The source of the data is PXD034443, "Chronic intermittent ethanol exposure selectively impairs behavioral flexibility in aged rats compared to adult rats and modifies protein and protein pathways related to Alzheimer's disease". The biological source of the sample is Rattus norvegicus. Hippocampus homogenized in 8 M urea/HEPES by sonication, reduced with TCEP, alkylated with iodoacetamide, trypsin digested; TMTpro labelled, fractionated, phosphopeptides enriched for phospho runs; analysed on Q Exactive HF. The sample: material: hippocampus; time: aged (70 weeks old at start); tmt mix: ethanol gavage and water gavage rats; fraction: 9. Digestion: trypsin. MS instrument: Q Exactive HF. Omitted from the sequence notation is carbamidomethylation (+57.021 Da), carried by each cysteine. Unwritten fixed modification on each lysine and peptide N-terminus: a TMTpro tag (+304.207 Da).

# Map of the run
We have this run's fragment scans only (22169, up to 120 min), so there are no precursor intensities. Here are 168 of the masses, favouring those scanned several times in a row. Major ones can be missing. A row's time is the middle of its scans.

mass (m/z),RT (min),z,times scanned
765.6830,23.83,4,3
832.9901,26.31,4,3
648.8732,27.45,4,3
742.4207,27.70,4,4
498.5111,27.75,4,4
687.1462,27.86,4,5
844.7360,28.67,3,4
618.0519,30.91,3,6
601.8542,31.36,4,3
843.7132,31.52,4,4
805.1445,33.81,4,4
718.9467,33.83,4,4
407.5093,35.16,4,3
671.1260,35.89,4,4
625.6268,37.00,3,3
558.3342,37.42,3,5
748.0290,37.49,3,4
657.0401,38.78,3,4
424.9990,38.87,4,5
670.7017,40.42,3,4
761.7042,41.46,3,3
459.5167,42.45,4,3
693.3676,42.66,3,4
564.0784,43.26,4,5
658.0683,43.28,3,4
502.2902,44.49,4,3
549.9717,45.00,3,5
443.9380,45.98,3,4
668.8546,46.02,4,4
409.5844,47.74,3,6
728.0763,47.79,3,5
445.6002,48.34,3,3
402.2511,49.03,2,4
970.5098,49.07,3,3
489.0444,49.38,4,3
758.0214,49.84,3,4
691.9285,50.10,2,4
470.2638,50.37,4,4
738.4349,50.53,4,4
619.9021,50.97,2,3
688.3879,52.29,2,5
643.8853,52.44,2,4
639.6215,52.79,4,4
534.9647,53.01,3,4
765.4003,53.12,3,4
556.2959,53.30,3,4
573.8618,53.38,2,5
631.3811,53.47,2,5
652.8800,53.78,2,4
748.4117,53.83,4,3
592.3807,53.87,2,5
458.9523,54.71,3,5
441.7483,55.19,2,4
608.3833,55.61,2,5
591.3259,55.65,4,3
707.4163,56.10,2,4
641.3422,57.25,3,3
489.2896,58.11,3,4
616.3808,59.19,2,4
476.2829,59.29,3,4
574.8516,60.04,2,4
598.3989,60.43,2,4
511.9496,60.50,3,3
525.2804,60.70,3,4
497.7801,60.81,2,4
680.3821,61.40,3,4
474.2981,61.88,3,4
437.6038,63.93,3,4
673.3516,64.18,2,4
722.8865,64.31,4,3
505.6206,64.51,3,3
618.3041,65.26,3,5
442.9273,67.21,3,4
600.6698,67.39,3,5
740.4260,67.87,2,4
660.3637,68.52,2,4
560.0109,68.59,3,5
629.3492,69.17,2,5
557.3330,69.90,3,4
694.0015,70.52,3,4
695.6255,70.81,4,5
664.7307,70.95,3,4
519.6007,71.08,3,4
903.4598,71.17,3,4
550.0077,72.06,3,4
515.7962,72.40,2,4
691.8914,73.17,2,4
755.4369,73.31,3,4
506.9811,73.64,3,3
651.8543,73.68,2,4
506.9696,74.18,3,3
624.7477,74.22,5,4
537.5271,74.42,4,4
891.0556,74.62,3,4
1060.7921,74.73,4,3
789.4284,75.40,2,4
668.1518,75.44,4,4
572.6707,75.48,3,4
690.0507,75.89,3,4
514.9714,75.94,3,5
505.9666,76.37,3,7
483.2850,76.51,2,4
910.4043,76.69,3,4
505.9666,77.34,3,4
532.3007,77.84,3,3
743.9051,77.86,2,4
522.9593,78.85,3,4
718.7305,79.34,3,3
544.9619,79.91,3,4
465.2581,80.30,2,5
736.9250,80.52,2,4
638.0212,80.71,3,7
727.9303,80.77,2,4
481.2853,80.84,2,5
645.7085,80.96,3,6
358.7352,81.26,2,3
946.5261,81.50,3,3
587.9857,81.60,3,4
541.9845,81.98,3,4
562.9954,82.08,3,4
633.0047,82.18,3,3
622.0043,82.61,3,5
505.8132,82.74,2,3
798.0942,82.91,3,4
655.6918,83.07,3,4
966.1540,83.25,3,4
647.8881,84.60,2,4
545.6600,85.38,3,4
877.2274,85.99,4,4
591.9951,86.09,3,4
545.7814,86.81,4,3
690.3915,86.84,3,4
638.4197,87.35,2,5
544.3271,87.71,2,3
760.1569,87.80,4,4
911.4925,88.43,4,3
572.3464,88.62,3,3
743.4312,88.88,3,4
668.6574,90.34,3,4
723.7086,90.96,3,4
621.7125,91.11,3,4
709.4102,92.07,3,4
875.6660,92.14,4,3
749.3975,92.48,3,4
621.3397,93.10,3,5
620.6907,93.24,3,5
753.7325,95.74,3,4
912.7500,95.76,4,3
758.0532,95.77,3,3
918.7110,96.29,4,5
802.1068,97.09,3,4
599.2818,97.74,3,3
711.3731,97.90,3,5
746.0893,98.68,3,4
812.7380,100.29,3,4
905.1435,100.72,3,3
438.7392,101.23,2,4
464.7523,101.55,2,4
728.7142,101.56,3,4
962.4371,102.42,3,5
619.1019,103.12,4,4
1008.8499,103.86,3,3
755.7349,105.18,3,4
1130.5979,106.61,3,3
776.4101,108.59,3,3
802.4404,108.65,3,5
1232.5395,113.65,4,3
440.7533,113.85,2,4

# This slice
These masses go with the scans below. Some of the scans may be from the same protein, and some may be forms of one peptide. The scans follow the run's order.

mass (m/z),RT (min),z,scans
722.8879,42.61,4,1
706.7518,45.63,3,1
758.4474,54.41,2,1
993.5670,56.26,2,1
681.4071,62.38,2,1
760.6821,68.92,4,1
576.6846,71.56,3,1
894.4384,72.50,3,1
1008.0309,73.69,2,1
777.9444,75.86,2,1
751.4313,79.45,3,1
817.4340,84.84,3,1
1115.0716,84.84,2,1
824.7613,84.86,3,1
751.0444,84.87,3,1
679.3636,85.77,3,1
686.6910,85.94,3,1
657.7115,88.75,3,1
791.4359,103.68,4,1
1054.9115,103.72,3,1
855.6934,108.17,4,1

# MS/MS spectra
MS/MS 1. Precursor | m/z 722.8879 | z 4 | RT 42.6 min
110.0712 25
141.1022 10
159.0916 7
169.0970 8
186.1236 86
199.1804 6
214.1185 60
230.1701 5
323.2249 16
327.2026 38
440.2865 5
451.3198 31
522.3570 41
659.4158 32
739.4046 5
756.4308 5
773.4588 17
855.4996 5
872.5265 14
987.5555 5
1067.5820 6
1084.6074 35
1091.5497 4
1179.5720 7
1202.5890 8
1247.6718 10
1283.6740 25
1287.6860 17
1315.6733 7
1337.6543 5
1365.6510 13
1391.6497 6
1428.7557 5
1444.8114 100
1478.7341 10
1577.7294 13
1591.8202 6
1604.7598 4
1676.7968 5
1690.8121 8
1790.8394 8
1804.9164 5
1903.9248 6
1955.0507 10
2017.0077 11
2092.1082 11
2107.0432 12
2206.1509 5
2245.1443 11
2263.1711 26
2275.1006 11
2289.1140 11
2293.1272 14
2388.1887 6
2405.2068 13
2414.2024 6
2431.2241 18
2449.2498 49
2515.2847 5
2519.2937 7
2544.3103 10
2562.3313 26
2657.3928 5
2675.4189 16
Likeliest peptide: NVIIWGNHSSTQYPDVNHAK
Est. probability: 90%
From: Malate dehydrogenase, cytoplasmic (Mdh1, O88989)
Ion assignments: 522.3570: y2; 1084.6074: y7; 659.4158: y3; 451.3198: y1; 110.0712: H immonium; 773.4588: y4; 872.5265: y5; 2017.0077: b15; 1247.6718: y8; 159.0916: W immonium; 1067.5820: y7-NH3; 1804.9164: b13; 855.4996: y5-NH3; 756.4308: y4-NH3; 987.5555: y6

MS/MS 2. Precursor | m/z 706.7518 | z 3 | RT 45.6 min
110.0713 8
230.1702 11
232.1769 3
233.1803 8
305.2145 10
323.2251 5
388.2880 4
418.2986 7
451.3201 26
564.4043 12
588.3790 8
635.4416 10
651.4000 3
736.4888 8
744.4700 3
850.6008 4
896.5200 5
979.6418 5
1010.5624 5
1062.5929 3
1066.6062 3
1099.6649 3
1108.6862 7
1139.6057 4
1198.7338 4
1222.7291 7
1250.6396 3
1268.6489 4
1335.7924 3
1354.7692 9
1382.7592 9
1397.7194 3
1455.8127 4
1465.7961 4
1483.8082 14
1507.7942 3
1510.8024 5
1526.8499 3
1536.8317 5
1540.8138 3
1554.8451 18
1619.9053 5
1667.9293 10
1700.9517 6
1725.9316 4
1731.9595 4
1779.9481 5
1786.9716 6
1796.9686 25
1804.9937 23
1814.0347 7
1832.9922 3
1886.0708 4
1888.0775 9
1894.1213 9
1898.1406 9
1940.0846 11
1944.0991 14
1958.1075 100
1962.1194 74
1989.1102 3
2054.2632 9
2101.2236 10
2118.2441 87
Likeliest peptide: LKEENCTALK
Est. probability: 99%
From: Golgin B1 (Golgb1, G3V6A8)
Ion assignments: 2118.2441: precursor; 451.3201: y1; 1554.8451: b8; 1483.8082: b7; 564.4043: y2; 635.4416: y3; 1667.9293: b9; 305.2145: tag ion; 1354.7692: a6; 1382.7592: b6; 736.4888: y4; 1108.6862: b4; 1222.7291: b5; 418.2986: b1; 1700.9517: y9; 896.5200: y5; 1010.5624: y6; 979.6418: b3; 1536.8317: b8-H2O; 850.6008: b2; 1465.7961: b7-H2O; 1455.8127: a7; 1139.6057: y7; 1268.6489: y8; 1526.8499: a8; 1250.6396: y8-H2O

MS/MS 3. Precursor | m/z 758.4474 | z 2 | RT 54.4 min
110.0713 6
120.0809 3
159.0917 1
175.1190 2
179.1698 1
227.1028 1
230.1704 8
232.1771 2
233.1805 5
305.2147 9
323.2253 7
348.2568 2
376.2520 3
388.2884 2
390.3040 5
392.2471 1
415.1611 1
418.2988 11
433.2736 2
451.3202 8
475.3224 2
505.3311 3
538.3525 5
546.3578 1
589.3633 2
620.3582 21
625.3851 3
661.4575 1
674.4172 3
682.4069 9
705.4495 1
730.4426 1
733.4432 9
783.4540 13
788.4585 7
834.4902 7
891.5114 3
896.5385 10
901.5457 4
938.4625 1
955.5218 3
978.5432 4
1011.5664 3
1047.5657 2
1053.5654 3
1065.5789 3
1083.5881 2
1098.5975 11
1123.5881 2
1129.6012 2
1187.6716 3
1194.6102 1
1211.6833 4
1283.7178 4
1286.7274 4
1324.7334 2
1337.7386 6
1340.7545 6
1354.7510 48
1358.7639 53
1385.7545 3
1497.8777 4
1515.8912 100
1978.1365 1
Likeliest peptide: LSDITGSSK
Est. probability: 99%
From: Leucine-rich repeat and fibronectin type-III domain-containing protein 2 (Lrfn2, Q460M5)
Ion assignments: 1515.8912: precursor; 620.3582: b3; 783.4540: y5; 1098.5975: y8; 418.2988: b1; 896.5385: y6; 682.4069: y4; 305.2147: tag ion; 733.4432: b4; 451.3202: y1; 834.4902: b5; 538.3525: y2; 390.3040: a1; 978.5432: b7; 1011.5664: y7; 625.3851: y3; 891.5114: b6; 505.3311: b2; 1065.5789: b8; 1047.5657: b8-H2O; 705.4495: a4

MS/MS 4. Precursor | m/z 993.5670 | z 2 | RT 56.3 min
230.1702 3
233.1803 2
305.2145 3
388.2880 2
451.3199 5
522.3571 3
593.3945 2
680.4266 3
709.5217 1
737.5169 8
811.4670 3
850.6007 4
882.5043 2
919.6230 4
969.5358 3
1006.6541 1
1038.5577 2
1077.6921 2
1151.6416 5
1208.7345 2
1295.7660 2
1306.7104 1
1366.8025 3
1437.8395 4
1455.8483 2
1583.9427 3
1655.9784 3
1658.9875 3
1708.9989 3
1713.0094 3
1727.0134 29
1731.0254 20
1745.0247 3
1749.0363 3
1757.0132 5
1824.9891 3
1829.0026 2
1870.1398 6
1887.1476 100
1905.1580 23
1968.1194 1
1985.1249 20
Likeliest peptide: KLS[+79.9663]SAMSAAK
Est. probability: 98%
From: Malate dehydrogenase, cytoplasmic (Mdh1, O88989)
Ion assignments: 737.5169: b1; 451.3199: y1; 1151.6416: y9-H3PO4; 919.6230: b3-H3PO4; 1437.8395: b9-H3PO4; 850.6007: b2; 522.3571: y2; 969.5358: y7; 680.4266: y4; 1366.8025: b8-H3PO4; 305.2145: tag ion; 811.4670: y5; 1038.5577: y8-H3PO4; 593.3945: y3; 1208.7345: b6-H3PO4; 1077.6921: b5-H3PO4; 882.5043: y6; 1295.7660: b7-H3PO4; 1006.6541: b4-H3PO4; 709.5217: a1; 1306.7104: b6

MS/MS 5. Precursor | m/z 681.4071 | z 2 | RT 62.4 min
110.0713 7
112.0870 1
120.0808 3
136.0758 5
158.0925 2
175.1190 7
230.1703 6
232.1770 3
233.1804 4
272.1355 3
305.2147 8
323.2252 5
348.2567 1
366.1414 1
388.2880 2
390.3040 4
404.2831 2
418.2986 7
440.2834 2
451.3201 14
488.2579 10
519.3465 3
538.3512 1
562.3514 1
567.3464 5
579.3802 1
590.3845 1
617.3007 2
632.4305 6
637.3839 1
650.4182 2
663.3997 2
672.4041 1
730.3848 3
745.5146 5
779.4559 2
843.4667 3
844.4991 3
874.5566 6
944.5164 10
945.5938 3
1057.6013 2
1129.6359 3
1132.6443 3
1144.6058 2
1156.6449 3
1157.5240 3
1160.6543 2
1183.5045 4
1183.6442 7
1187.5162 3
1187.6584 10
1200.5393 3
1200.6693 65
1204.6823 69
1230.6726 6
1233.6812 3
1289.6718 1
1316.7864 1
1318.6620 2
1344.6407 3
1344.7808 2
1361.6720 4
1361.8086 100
Likeliest peptide: ITLLEAQNR
Est. probability: 99%
From: Golgin B1 (Golgb1, G3V6A8)
Ion assignments: 1361.8086: precursor; 944.5164: y8; 488.2579: y4; 305.2147: tag ion; 175.1190: y1; 418.2986: b1; 632.4305: b3; 874.5566: b5; 745.5146: b4; 390.3040: a1; 519.3465: b2; 945.5938: b6; 272.1355: y2-NH3; 843.4667: y7; 730.3848: y6; 617.3007: y5; 158.0925: y1-NH3; 672.4041: precursor-H2O++; 112.0870: R-NH3 immonium

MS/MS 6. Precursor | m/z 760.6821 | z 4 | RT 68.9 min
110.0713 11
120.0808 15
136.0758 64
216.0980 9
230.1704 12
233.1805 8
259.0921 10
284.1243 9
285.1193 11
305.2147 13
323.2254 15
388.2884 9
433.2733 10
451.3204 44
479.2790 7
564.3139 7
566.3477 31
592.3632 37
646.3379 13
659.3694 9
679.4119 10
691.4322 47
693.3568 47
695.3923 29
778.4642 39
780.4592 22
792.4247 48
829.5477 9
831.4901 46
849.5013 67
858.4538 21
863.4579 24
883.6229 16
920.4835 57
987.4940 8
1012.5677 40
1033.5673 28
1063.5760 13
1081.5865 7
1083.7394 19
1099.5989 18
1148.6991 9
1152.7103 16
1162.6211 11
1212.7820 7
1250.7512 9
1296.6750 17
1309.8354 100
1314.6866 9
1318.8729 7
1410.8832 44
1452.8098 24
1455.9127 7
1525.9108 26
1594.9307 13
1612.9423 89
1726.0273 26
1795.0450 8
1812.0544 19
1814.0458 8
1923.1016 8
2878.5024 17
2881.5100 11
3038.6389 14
Likeliest peptide: SSLVSAYSQSISDTPESIKK
Est. probability: 99%
From: Double zinc ribbon and ankyrin repeat-containing protein 1 (Dzank1, D4A039)
Ion assignments: 1309.8354: y6; 1612.9423: y9; 849.5013: b6; 136.0758: Y immonium; 691.4322: b4; 831.4901: b6-H2O; 451.3204: y1; 1410.8832: y7; 1012.5677: b7; 778.4642: b5; 592.3632: b3; 1525.9108: y8; 1726.0273: y10; 1083.7394: y4; 1099.5989: b8; 1296.6750: b10-H2O; 883.6229: y2; 1594.9307: y9-H2O; 305.2147: tag ion; 216.0980: internal SQ; 1314.6866: b10; 1923.1016: y12-H2O; 1795.0450: y11-H2O; 479.2790: b2; 1081.5865: b8-H2O; 1212.7820: y5
Another precursor seems to contribute: QMEVQLEEEYEDK (3+), giving 564.3139: b2; 566.3477: y2; 693.3568: b3; 695.3923: y3; 792.4247: b4; 858.4538: y4; 920.4835: b5; 987.4940: y5; 1033.5673: b6

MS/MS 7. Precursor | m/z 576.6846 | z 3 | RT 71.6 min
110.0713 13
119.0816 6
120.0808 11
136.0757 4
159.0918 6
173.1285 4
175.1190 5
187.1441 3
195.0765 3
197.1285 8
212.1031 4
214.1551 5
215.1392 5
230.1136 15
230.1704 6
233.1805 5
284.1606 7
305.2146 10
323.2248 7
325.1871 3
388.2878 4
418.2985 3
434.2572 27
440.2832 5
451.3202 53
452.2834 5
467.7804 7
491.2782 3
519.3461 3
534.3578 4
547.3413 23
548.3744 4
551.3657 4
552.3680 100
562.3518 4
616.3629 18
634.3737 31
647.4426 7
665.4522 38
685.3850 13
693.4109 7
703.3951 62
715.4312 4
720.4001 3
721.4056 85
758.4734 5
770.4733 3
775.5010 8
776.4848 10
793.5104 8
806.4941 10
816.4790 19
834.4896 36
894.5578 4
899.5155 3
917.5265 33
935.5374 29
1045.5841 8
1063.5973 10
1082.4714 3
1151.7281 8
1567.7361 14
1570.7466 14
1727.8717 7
Likeliest peptide: EISSLTQLTK
Est. probability: 99%
From: Golgin B1 (Golgb1, G3V6A8)
Ion assignments: 552.3680: y2; 721.4056: b4; 703.3951: b4-H2O; 451.3202: y1; 665.4522: y3; 834.4896: b5; 917.5265: b6-H2O; 634.3737: b3; 935.5374: b6; 434.2572: b1; 547.3413: b2; 816.4790: b5-H2O; 616.3629: b3-H2O; 230.1136: internal TQ; 806.4941: a5; 1063.5973: b7; 305.2146: tag ion; 776.4848: y4-NH3; 1045.5841: b7-H2O; 775.5010: y4-H2O; 197.1285: internal LT-H2O; 793.5104: y4; 693.4109: a4; 647.4426: y3-H2O; 215.1392: internal LT; 212.1031: internal TQ-H2O; 894.5578: y5; 534.3578: y2-H2O; 519.3461: a2; 187.1441: internal LT-CO

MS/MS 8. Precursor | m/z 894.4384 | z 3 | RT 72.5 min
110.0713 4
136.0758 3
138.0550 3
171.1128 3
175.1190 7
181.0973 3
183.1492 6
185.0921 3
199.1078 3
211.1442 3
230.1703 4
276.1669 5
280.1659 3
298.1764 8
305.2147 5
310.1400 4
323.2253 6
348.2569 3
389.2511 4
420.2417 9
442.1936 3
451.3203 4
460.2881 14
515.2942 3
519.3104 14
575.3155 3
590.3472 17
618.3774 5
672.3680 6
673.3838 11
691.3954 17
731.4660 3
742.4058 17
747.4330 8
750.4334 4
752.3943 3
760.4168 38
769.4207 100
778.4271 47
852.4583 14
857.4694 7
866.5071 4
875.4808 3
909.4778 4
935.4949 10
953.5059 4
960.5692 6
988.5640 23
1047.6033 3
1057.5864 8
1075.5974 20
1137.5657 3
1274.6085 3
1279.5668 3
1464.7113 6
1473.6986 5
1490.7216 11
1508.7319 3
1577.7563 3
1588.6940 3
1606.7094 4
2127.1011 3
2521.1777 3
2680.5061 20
Likeliest peptide: DVATSPISPTENNTT[+79.9663]PPDALTR
Est. probability: 95%
From: Serine/threonine-protein kinase PAK 1 (Pak1, P35465)
Ion assignments: 769.4207: y7; 778.4271: b5; 760.4168: b5-H2O; 988.5640: b7; 1075.5974: b8; 590.3472: b3; 691.3954: b4; 852.4583: y8-H3PO4; 519.3104: b2; 460.2881: y4; 673.3838: b4-H2O; 420.2417: b1; 1057.5864: b8-H2O; 298.1764: internal SPI; 175.1190: y1; 857.4694: b6-H2O; 672.3680: y6; 960.5692: a7; 183.1492: internal PI-CO; 276.1669: y2; 305.2147: tag ion; 1606.7094: y14; 310.1400: internal PPD; 750.4334: a5; 953.5059: y9-H3PO4; 389.2511: y3; 1588.6940: y14-H2O; 752.3943: y7-NH3; 442.1936: internal PTEN; 1047.6033: a8; 181.0973: internal PT-H2O; 280.1659: internal SPI-H2O; 875.4808: b6; 1508.7319: y14-H3PO4; 199.1078: internal PT; 211.1442: internal PI; 1279.5668: y11; 185.0921: internal SP; 575.3155: y5; 171.1128: internal VA

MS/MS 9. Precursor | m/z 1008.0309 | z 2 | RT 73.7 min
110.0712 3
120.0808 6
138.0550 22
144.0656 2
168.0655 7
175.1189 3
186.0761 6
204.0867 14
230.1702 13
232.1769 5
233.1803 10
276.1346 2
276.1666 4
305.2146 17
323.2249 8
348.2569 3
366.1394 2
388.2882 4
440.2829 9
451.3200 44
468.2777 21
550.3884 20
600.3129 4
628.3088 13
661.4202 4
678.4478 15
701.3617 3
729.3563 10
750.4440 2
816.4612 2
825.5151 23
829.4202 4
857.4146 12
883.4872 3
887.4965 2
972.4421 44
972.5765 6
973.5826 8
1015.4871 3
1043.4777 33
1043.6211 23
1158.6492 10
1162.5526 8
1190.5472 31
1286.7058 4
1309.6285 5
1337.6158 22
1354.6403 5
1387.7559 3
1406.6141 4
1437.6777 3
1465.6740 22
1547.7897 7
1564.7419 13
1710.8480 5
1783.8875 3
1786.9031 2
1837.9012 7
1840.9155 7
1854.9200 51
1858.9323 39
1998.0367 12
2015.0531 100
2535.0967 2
Likeliest peptide: YCTQDAFFQVK
Est. probability: 99%
From: Delta(3,5)-Delta(2,4)-dienoyl-CoA isomerase, mitochondrial (Ech1, Q62651)
Ion assignments: 2015.0531: precursor; 451.3200: y1; 972.4421: b5; 1043.4777: b6; 1190.5472: b7; 825.5151: y4; 1043.6211: y6; 1337.6158: b8; 1465.6740: b9; 468.2777: b1; 550.3884: y2; 305.2146: tag ion; 678.4478: y3; 1564.7419: b10; 628.3088: b2; 857.4146: b4; 1158.6492: y7; 729.3563: b3; 440.2829: a1; 1162.5526: a7; 973.5826: y5 isotope; 1547.7897: y10; 972.5765: y5; 120.0808: F immonium; 1309.6285: a8; 661.4202: y3-NH3; 600.3129: a2; 1286.7058: y8; 829.4202: a4; 1437.6777: a9; 1387.7559: y9; 701.3617: a3; 1015.4871: a6; 276.1346: internal FQ

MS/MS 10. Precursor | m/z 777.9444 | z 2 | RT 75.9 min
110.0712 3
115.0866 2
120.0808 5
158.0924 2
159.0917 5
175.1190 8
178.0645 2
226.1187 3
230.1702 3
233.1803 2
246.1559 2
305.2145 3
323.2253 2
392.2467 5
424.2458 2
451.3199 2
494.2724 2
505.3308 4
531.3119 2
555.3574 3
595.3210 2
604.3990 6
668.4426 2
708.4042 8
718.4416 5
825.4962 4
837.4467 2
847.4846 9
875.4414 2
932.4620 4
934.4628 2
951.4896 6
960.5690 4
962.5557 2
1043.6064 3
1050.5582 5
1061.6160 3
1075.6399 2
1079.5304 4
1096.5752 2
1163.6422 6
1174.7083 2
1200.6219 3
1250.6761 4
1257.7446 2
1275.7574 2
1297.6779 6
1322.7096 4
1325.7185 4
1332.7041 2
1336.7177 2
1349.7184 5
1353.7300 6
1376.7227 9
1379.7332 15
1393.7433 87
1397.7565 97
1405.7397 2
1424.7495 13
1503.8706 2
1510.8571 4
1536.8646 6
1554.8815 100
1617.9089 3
Likeliest peptide: SLVNELTFTAR
Est. probability: 99%
From: Delta(3,5)-Delta(2,4)-dienoyl-CoA isomerase, mitochondrial (Ech1, Q62651)
Ion assignments: 1554.8815: precursor; 847.4846: b5; 175.1190: y1; 708.4042: y6; 1163.6422: y10; 604.3990: b3; 951.4896: y8; 392.2467: b1; 1050.5582: y9; 718.4416: b4; 120.0808: F immonium; 505.3308: b2; 960.5690: b6; 1061.6160: b7; 305.2145: tag ion; 1043.6064: b7-H2O; 934.4628: y8-NH3; 837.4467: y7; 595.3210: y5; 246.1559: y2; 494.2724: y4; 158.0924: y1-NH3

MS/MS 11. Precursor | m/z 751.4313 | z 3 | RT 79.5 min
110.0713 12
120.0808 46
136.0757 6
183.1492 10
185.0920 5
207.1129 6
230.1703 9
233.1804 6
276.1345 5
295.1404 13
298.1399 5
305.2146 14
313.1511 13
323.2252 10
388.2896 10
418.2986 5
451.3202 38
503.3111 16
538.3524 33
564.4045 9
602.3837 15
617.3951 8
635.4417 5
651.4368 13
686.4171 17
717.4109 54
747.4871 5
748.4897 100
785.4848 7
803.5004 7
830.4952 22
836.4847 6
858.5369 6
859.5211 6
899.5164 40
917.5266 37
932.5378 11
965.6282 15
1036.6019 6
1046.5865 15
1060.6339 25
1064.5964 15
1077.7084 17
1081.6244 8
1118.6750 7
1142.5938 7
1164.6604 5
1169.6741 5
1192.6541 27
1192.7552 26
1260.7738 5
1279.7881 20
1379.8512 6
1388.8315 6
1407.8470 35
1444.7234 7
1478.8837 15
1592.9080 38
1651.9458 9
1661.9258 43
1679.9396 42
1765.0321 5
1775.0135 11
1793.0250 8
Likeliest peptide: PTVDLSFQPSQPLSK
Est. probability: 99%
From: Tuberin (Tsc2, P49816)
Ion assignments: 748.4897: y4; 717.4109: b4; 120.0808: F immonium; 899.5164: b6-H2O; 451.3202: y1; 917.5266: b6; 538.3524: y2; 1192.6541: b8; 1060.6339: y7; 830.4952: b5; 503.3111: b2; 602.3837: b3; 1046.5865: b7-H2O; 1064.5964: b7; 305.2146: tag ion; 295.1404: internal QPS-H2O; 313.1511: internal QPS; 651.4368: y3; 858.5369: y5-H2O; 1036.6019: a7; 859.5211: y5-NH3; 1164.6604: a8; 276.1345: internal FQ; 185.0920: internal PS

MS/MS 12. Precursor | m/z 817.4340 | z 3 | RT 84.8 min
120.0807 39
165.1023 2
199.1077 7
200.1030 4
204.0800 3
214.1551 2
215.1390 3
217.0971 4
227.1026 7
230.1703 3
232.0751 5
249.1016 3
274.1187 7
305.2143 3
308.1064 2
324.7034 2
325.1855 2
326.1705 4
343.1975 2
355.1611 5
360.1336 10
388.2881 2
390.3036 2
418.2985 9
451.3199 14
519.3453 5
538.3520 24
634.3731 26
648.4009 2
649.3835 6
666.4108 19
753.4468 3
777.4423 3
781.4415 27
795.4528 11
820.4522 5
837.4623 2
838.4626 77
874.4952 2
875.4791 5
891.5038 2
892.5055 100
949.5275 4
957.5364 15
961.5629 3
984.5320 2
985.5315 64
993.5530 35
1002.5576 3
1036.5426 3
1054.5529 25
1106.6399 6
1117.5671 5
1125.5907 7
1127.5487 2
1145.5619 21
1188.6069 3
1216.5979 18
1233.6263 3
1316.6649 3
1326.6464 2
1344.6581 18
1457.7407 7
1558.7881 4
Likeliest peptide: LTDFGFCAQITPEQSK
Est. probability: 99%
From: Serine/threonine-protein kinase PAK 1 (Pak1, P35465) (or a close relative)
Ion assignments: 892.5055: y5; 838.4626: b5; 985.5315: b6; 120.0807: F immonium; 993.5530: y6; 781.4415: b4; 634.3731: b3; 538.3520: y2; 1145.5619: b7; 666.4108: y3; 1216.5979: b8; 1344.6581: b9; 957.5364: a6; 451.3199: y1; 795.4528: y4; 360.1336: internal CAQ; 418.2985: b1; 227.1026: internal PE; 1457.7407: b10; 199.1077: internal TP; 649.3835: y3-NH3; 1106.6399: y7; 232.0751: internal CA; 1117.5671: a7; 355.1611: internal PEQ; 519.3453: b2; 820.4522: b5-H2O; 875.4791: y5-NH3; 1558.7881: b11; 200.1030: internal AQ; 215.1390: internal IT; 204.0800: internal CA-CO; 305.2143: tag ion; 753.4468: a4; 1316.6649: a9; 777.4423: y4-H2O; 1188.6069: a8; 324.7034: y3-H2O++; 874.4952: y5-H2O; 308.1064: internal FC; 1326.6464: b9-H2O; 325.1855: internal QIT-H2O; 1127.5487: b7-H2O; 648.4009: y3-H2O; 343.1975: internal QIT; 390.3036: a1

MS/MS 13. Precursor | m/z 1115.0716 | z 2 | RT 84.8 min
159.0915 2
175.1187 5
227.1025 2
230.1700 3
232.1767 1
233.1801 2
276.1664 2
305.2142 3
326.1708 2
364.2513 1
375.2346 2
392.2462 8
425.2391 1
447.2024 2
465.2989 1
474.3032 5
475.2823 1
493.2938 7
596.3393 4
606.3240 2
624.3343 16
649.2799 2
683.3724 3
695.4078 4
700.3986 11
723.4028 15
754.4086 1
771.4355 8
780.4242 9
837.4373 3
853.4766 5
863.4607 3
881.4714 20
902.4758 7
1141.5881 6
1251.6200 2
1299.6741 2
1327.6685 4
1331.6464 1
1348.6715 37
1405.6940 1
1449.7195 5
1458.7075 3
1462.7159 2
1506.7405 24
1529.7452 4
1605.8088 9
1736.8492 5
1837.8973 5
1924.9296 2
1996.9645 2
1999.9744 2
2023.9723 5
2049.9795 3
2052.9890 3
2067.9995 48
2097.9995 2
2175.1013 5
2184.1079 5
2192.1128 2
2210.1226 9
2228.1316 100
Likeliest peptide: STMVGTPYWMAPEVVTR
Est. probability: 99%
From: Serine/threonine-protein kinase PAK 1 (Pak1, P35465) (or a close relative)
Ion assignments: 1348.6715: y11; 1506.7405: y13; 881.4714: b6; 624.3343: b3; 723.4028: b4; 700.3986: y6; 780.4242: b5; 1605.8088: y14; 771.4355: y7; 392.2462: b1; 493.2938: b2; 902.4758: y8; 1141.5881: b8; 474.3032: y4; 853.4766: a6; 1837.8973: y16; 1449.7195: y12; 175.1187: y1; 1736.8492: y15; 596.3393: a3; 695.4078: a4; 1327.6685: b9; 1529.7452: b11; 1458.7075: b10; 863.4607: b6-H2O; 305.2142: tag ion; 683.3724: y6-NH3; 1251.6200: y10; 326.1708: internal PEV; 606.3240: b3-H2O; 1299.6741: a9; 649.2799: internal PYWMA; 159.0915: W immonium; 375.2346: y3; 227.1025: internal PE; 276.1664: y2; 447.2024: internal PYW; 364.2513: a1; 425.2391: internal PEVV; 465.2989: a2; 475.2823: b2-H2O; 754.4086: y7-NH3; 1331.6464: y11-NH3

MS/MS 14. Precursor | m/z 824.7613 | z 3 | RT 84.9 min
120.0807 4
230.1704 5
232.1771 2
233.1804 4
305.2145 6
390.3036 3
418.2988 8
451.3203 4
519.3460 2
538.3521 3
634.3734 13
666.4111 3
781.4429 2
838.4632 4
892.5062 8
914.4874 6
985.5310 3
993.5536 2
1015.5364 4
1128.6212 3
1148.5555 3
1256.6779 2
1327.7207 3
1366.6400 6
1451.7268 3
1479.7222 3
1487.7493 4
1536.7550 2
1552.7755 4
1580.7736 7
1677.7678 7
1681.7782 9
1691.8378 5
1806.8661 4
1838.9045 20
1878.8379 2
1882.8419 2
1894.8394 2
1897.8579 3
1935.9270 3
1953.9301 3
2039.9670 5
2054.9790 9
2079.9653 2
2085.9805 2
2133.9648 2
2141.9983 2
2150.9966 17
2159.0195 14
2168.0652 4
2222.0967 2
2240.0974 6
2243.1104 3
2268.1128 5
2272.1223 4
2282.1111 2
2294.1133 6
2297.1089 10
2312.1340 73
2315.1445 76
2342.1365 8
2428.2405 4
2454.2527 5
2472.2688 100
Likeliest peptide: no confident match

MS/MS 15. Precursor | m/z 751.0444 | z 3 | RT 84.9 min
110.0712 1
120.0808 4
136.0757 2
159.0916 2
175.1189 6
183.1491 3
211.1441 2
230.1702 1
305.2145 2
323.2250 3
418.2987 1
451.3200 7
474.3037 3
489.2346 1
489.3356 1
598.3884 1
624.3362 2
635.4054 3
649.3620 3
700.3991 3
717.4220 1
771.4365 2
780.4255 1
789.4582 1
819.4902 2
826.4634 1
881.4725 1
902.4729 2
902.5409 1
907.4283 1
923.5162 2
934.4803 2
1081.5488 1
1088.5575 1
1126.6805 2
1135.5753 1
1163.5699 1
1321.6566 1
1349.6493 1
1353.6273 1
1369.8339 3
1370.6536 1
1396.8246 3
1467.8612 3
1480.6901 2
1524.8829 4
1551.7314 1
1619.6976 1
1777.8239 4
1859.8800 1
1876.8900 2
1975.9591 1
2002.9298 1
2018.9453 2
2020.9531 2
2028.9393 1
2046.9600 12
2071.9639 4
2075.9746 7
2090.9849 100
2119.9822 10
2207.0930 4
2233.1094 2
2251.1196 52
Likeliest peptide: none found

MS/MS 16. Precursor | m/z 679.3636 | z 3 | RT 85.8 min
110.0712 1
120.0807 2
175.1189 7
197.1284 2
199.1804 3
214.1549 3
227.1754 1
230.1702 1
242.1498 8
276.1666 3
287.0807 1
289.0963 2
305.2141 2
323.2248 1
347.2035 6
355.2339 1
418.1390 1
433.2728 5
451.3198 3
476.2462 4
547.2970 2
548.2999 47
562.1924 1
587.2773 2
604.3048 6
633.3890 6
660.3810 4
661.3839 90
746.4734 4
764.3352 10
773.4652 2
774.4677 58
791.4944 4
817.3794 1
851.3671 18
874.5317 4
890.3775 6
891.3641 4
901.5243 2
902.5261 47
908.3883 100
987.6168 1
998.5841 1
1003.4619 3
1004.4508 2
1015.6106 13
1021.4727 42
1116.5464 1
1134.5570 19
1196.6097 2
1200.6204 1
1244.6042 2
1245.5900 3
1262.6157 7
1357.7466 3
Likeliest peptide: QDLLQLLGSCQEATR
Est. probability: 99%
From: UMP-CMP kinase 2, mitochondrial (Cmpk2, D3ZC63)
Ion assignments: 908.3883: y8; 661.3839: b3; 774.4677: b4; 902.5261: b5; 548.2999: b2; 1021.4727: y9; 1134.5570: y10; 851.3671: y7; 1015.6106: b6; 764.3352: y6; 242.1498: internal LQ; 175.1189: y1; 1262.6157: y11; 633.3890: a3; 604.3048: y5; 890.3775: y8-H2O; 347.2035: y3; 433.2728: b1; 476.2462: y4; 746.4734: a4; 874.5317: a5; 891.3641: y8-NH3; 1003.4619: y9-H2O; 214.1549: internal LQ-CO; 1245.5900: y11-NH3; 276.1666: y2; 199.1804: internal LL-CO; 1244.6042: y11-H2O; 1004.4508: y9-NH3; 587.2773: y5-NH3; 305.2141: tag ion; 289.0963: internal CQ; 355.2339: internal LLQ; 987.6168: a6; 227.1754: internal LL; 418.1390: internal CQE; 1116.5464: y10-H2O; 998.5841: b6-NH3

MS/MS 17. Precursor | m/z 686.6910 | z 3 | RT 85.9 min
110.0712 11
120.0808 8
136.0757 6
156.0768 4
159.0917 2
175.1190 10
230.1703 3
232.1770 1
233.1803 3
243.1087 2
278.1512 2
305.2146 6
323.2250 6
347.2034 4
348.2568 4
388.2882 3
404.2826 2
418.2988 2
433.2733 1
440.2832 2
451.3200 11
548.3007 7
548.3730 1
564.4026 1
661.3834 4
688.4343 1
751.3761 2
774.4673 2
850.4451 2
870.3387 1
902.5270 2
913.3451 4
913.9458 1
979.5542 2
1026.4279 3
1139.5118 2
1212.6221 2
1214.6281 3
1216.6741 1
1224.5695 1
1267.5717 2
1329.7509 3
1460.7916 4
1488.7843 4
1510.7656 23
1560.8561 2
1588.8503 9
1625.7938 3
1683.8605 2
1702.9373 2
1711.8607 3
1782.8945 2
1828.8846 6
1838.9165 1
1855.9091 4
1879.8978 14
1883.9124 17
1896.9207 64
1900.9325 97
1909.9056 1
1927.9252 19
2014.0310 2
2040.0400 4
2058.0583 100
Relative to scan 16, the neutral mass is about 21.98 Da heavier. The peaks in common include scan 16's b1, b2, b3, b4, b5, y1 and y3.
Likeliest peptide: QDLLQLLGSCQEATR with a sodium ion in place of a proton (+21.982 Da) (unlocalised)
Est. probability: 90%
From: UMP-CMP kinase 2, mitochondrial (Cmpk2, D3ZC63)
Ion assignments: 2058.0583: precursor; 1510.7656: y13; 175.1190: y1; 548.3007: b2; 305.2146: tag ion; 347.2034: y3; 661.3834: b3; 913.3451: y8-NH3; 1711.8607: b12; 1026.4279: y9-NH3; 1625.7938: y14; 774.4673: b4; 1782.8945: b13; 1683.8605: a12; 1139.5118: y10-NH3; 1267.5717: y11-NH3; 902.5270: b5; 433.2733: b1

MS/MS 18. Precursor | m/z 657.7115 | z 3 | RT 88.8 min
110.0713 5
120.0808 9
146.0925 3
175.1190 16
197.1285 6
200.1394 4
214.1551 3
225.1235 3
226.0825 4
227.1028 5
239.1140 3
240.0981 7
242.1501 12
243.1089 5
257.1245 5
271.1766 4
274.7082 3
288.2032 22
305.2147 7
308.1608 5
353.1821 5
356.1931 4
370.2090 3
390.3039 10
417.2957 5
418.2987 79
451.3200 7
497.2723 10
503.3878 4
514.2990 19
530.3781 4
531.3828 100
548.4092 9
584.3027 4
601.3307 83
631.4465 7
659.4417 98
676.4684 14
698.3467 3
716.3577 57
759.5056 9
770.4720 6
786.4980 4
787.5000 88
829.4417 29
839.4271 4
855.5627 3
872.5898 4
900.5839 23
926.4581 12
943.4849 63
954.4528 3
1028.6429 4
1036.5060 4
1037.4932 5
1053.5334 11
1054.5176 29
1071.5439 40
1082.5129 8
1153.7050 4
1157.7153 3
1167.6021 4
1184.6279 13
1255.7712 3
Likeliest peptide: LLQQLQNLDSPELR
Est. probability: 99%
From: Tuberin (Tsc2, P49816)
Ion assignments: 531.3828: b2; 659.4417: b3; 787.5000: b4; 601.3307: y5; 418.2987: b1; 943.4849: y8; 716.3577: y6; 1071.5439: y9; 829.4417: y7; 1054.5176: y9-NH3; 900.5839: b5; 288.2032: y2; 514.2990: y4; 175.1190: y1; 1184.6279: y10; 242.1501: internal LQ; 926.4581: y8-NH3; 1053.5334: y9-H2O; 497.2723: y4-NH3; 390.3039: a1; 759.5056: a4; 305.2147: tag ion; 631.4465: a3; 770.4720: b4-NH3; 227.1028: internal PE; 243.1089: internal QN; 257.1245: internal QQ; 872.5898: a5; 1028.6429: b6; 584.3027: y5-NH3; 271.1766: y2-NH3; 1167.6021: y10-NH3; 503.3878: a2; 356.1931: internal LQN; 698.3467: y6-H2O; 1255.7712: b8; 214.1551: internal LQ-CO; 370.2090: internal LQQ

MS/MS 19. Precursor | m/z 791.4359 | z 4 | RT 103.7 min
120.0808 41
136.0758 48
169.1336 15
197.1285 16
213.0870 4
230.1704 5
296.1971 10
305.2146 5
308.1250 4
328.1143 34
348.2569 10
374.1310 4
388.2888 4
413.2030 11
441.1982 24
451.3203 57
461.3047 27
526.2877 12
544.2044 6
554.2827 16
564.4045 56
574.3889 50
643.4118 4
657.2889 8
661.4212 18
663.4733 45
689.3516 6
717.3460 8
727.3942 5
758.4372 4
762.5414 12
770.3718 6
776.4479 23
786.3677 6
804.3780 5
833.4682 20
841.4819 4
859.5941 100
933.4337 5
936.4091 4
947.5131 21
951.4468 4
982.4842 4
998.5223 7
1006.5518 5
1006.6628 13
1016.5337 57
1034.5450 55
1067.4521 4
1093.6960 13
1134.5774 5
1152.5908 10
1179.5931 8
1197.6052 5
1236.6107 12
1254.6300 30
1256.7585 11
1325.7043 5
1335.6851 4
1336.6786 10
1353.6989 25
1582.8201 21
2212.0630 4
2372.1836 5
Likeliest peptide: GVISDGNSYGVPDDLLYSFPVVIK
Est. probability: 99%
From: Malate dehydrogenase, cytoplasmic (Mdh1, O88989)
Ion assignments: 859.5941: y5; 1016.5337: b8-H2O; 451.3203: y1; 564.4045: y2; 1034.5450: b8; 574.3889: b3; 136.0758: Y immonium; 663.4733: y3; 120.0808: F immonium; 328.1143: internal PDD; 1254.6300: b10; 461.3047: b2; 1353.6989: b11; 441.1982: internal PDDL; 776.4479: b5; 947.5131: b7; 833.4682: b6; 661.4212: b4; 554.2827: internal PDDLL; 197.1285: internal VP; 169.1336: internal VP-CO; 1006.6628: y6; 1093.6960: y7; 762.5414: y4; 1236.6107: b10-H2O; 1256.7585: y8; 296.1971: internal PVV; 1336.6786: b11-NH3; 717.3460: internal PDDLLY; 1179.5931: b9-H2O; 1197.6052: b9; 1325.7043: a11; 305.2146: tag ion; 1006.5518: a8; 643.4118: b4-H2O; 308.1250: internal SYG; 758.4372: b5-H2O; 213.0870: internal PD; 1335.6851: b11-H2O; 374.1310: internal SDGN

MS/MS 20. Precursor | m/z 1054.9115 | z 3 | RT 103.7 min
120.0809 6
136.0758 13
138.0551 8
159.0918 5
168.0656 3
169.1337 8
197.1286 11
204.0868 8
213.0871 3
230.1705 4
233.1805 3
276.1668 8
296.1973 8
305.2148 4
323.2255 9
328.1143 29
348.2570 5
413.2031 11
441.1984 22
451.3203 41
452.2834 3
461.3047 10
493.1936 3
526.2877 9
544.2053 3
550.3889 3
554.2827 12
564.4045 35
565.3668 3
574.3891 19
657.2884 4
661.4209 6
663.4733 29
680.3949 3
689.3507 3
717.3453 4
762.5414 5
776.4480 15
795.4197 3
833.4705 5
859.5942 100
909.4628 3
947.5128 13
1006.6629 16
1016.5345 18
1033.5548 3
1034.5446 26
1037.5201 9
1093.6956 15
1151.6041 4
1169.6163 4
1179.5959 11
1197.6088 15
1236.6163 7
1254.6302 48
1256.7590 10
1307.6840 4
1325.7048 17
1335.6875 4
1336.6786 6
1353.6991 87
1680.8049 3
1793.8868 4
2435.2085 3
Same neutral mass as scan 19, at another charge and at about the same time. The peaks in common include that scan's y1, y2, y3, y4, y5, y6, y7 and y8.
Likeliest peptide: GVISDGNSYGVPDDLLYSFPVVIK
Est. probability: 99%
From: Malate dehydrogenase, cytoplasmic (Mdh1, O88989)
Ion assignments: 859.5942: y5; 1353.6991: b11; 1254.6302: b10; 451.3203: y1; 564.4045: y2; 328.1143: internal PDD; 663.4733: y3; 1034.5446: b8; 441.1984: internal PDDL; 574.3891: b3; 1016.5345: b8-H2O; 1325.7048: a11; 1006.6629: y6; 776.4480: b5; 1093.6956: y7; 1197.6088: b9; 947.5128: b7; 136.0758: Y immonium; 554.2827: internal PDDLL; 197.1286: internal VP; 1179.5959: b9-H2O; 461.3047: b2; 1256.7590: y8; 169.1337: internal VP-CO; 296.1973: internal PVV; 1236.6163: b10-H2O; 661.4209: b4; 1336.6786: b11-NH3; 120.0809: F immonium; 762.5414: y4; 833.4705: b6; 305.2148: tag ion; 717.3453: internal PDDLLY; 1169.6163: a9; 1335.6875: b11-H2O; 1793.8868: b15; 213.0871: internal PD; 1680.8049: b14

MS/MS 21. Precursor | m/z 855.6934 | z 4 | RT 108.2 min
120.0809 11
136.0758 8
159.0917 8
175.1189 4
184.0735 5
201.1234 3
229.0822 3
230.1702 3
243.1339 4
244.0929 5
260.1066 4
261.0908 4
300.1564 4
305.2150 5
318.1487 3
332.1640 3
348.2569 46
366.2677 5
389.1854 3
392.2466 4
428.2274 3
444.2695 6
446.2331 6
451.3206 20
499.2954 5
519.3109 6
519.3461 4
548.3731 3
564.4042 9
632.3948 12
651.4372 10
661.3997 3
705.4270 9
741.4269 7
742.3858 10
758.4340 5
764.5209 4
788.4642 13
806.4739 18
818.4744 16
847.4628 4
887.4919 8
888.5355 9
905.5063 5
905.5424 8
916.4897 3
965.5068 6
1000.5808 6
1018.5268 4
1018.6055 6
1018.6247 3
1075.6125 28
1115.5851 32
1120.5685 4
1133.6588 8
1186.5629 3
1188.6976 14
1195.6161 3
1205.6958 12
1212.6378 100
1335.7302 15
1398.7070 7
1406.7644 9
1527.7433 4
Likeliest peptide: VDIWSLGIM[+15.9949]AIEMIEGEPPYLNENPLR
Est. probability: 98%
From: Serine/threonine-protein kinase PAK 1 (Pak1, P35465)
Ion assignments: 1212.6378: y10; 1115.5851: y9; 1075.6125: b7; 818.4744: b4; 1335.7302: b9; 1188.6976: b8; 632.3948: b3; 742.3858: y6; 1406.7644: b10; 887.4919: b5-H2O; 136.0758: Y immonium; 159.0917: W immonium; 1398.7070: y12; 519.3109: b2; 1000.5808: b6-H2O; 244.0929: internal NE; 305.2150: tag ion; 499.2954: y4; 905.5063: b5; 1527.7433: y13; 261.0908: internal EM; 300.1564: internal IEG; 1018.5268: y8; 175.1189: y1; 243.1339: internal IE; 332.1640: internal IM[+15.9949]A; 318.1487: internal GIM[+15.9949]; 1195.6161: y10-NH3; 201.1234: internal SL; 389.1854: internal GIM[+15.9949]A

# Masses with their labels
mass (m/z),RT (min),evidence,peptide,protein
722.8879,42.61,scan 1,NVIIWGNHSSTQYPDVNHAK,Mdh1
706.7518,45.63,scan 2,LKEENCTALK,Golgb1
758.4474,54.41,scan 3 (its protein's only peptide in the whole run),LSDITGSSK,Lrfn2 (rests on one peptide)
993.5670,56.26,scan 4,KLS[+79.9663]SAMSAAK,Mdh1
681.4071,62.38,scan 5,ITLLEAQNR,Golgb1
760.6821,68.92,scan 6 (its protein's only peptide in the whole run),SSLVSAYSQSISDTPESIKK,Dzank1 (rests on one peptide)
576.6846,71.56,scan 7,EISSLTQLTK,Golgb1
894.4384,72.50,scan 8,DVATSPISPTENNTT[+79.9663]PPDALTR,Pak1
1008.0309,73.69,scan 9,YCTQDAFFQVK,Ech1
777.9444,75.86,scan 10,SLVNELTFTAR,Ech1
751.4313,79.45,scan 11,PTVDLSFQPSQPLSK,Tsc2
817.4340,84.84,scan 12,LTDFGFCAQITPEQSK,Pak1 (or a close relative)
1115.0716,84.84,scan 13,STMVGTPYWMAPEVVTR,Pak1 (or a close relative)
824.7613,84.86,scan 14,unknown,-
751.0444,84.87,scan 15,unknown,-
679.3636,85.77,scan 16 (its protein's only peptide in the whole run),QDLLQLLGSCQEATR,Cmpk2 (rests on one peptide)
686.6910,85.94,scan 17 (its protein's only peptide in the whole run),"QDLLQLLGSCQEATR, carrying a sodium ion in place of a proton (+21.982 Da) at an undetermined site",Cmpk2 (rests on one peptide)
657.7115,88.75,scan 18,LLQQLQNLDSPELR,Tsc2
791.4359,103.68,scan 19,GVISDGNSYGVPDDLLYSFPVVIK,Mdh1
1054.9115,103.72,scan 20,GVISDGNSYGVPDDLLYSFPVVIK,Mdh1
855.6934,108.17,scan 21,VDIWSLGIM[+15.9949]AIEMIEGEPPYLNENPLR,Pak1

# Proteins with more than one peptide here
- Scans 1, 4, 19 and 20: 3 peptides of Malate dehydrogenase, cytoplasmic (Mdh1, O88989). These scans cover residues 180-199, 239-248 and 270-293 of its 334 residues.
- Scans 2, 5 and 7: 3 peptides of Golgin B1 (Golgb1, G3V6A8). These scans cover residues 507-515, 709-718 and 2205-2214 of its 3228 residues.
- Scans 8, 12, 13 and 21: 4 peptides of Serine/threonine-protein kinase PAK 1 (Pak1, P35465). These scans cover residues 215-236, 404-419, 421-437 and 444-470 of its 544 residues. 2 of the peptides could also come from a close relative.
- Scans 9 and 10: 2 peptides of Delta(3,5)-Delta(2,4)-dienoyl-CoA isomerase, mitochondrial (Ech1, Q62651). These scans cover residues 185-195 and 219-229 of its 327 residues.
- Scans 11 and 18: 2 peptides of Tuberin (Tsc2, P49816). These scans cover residues 368-381 and 1372-1386 of its 1809 residues.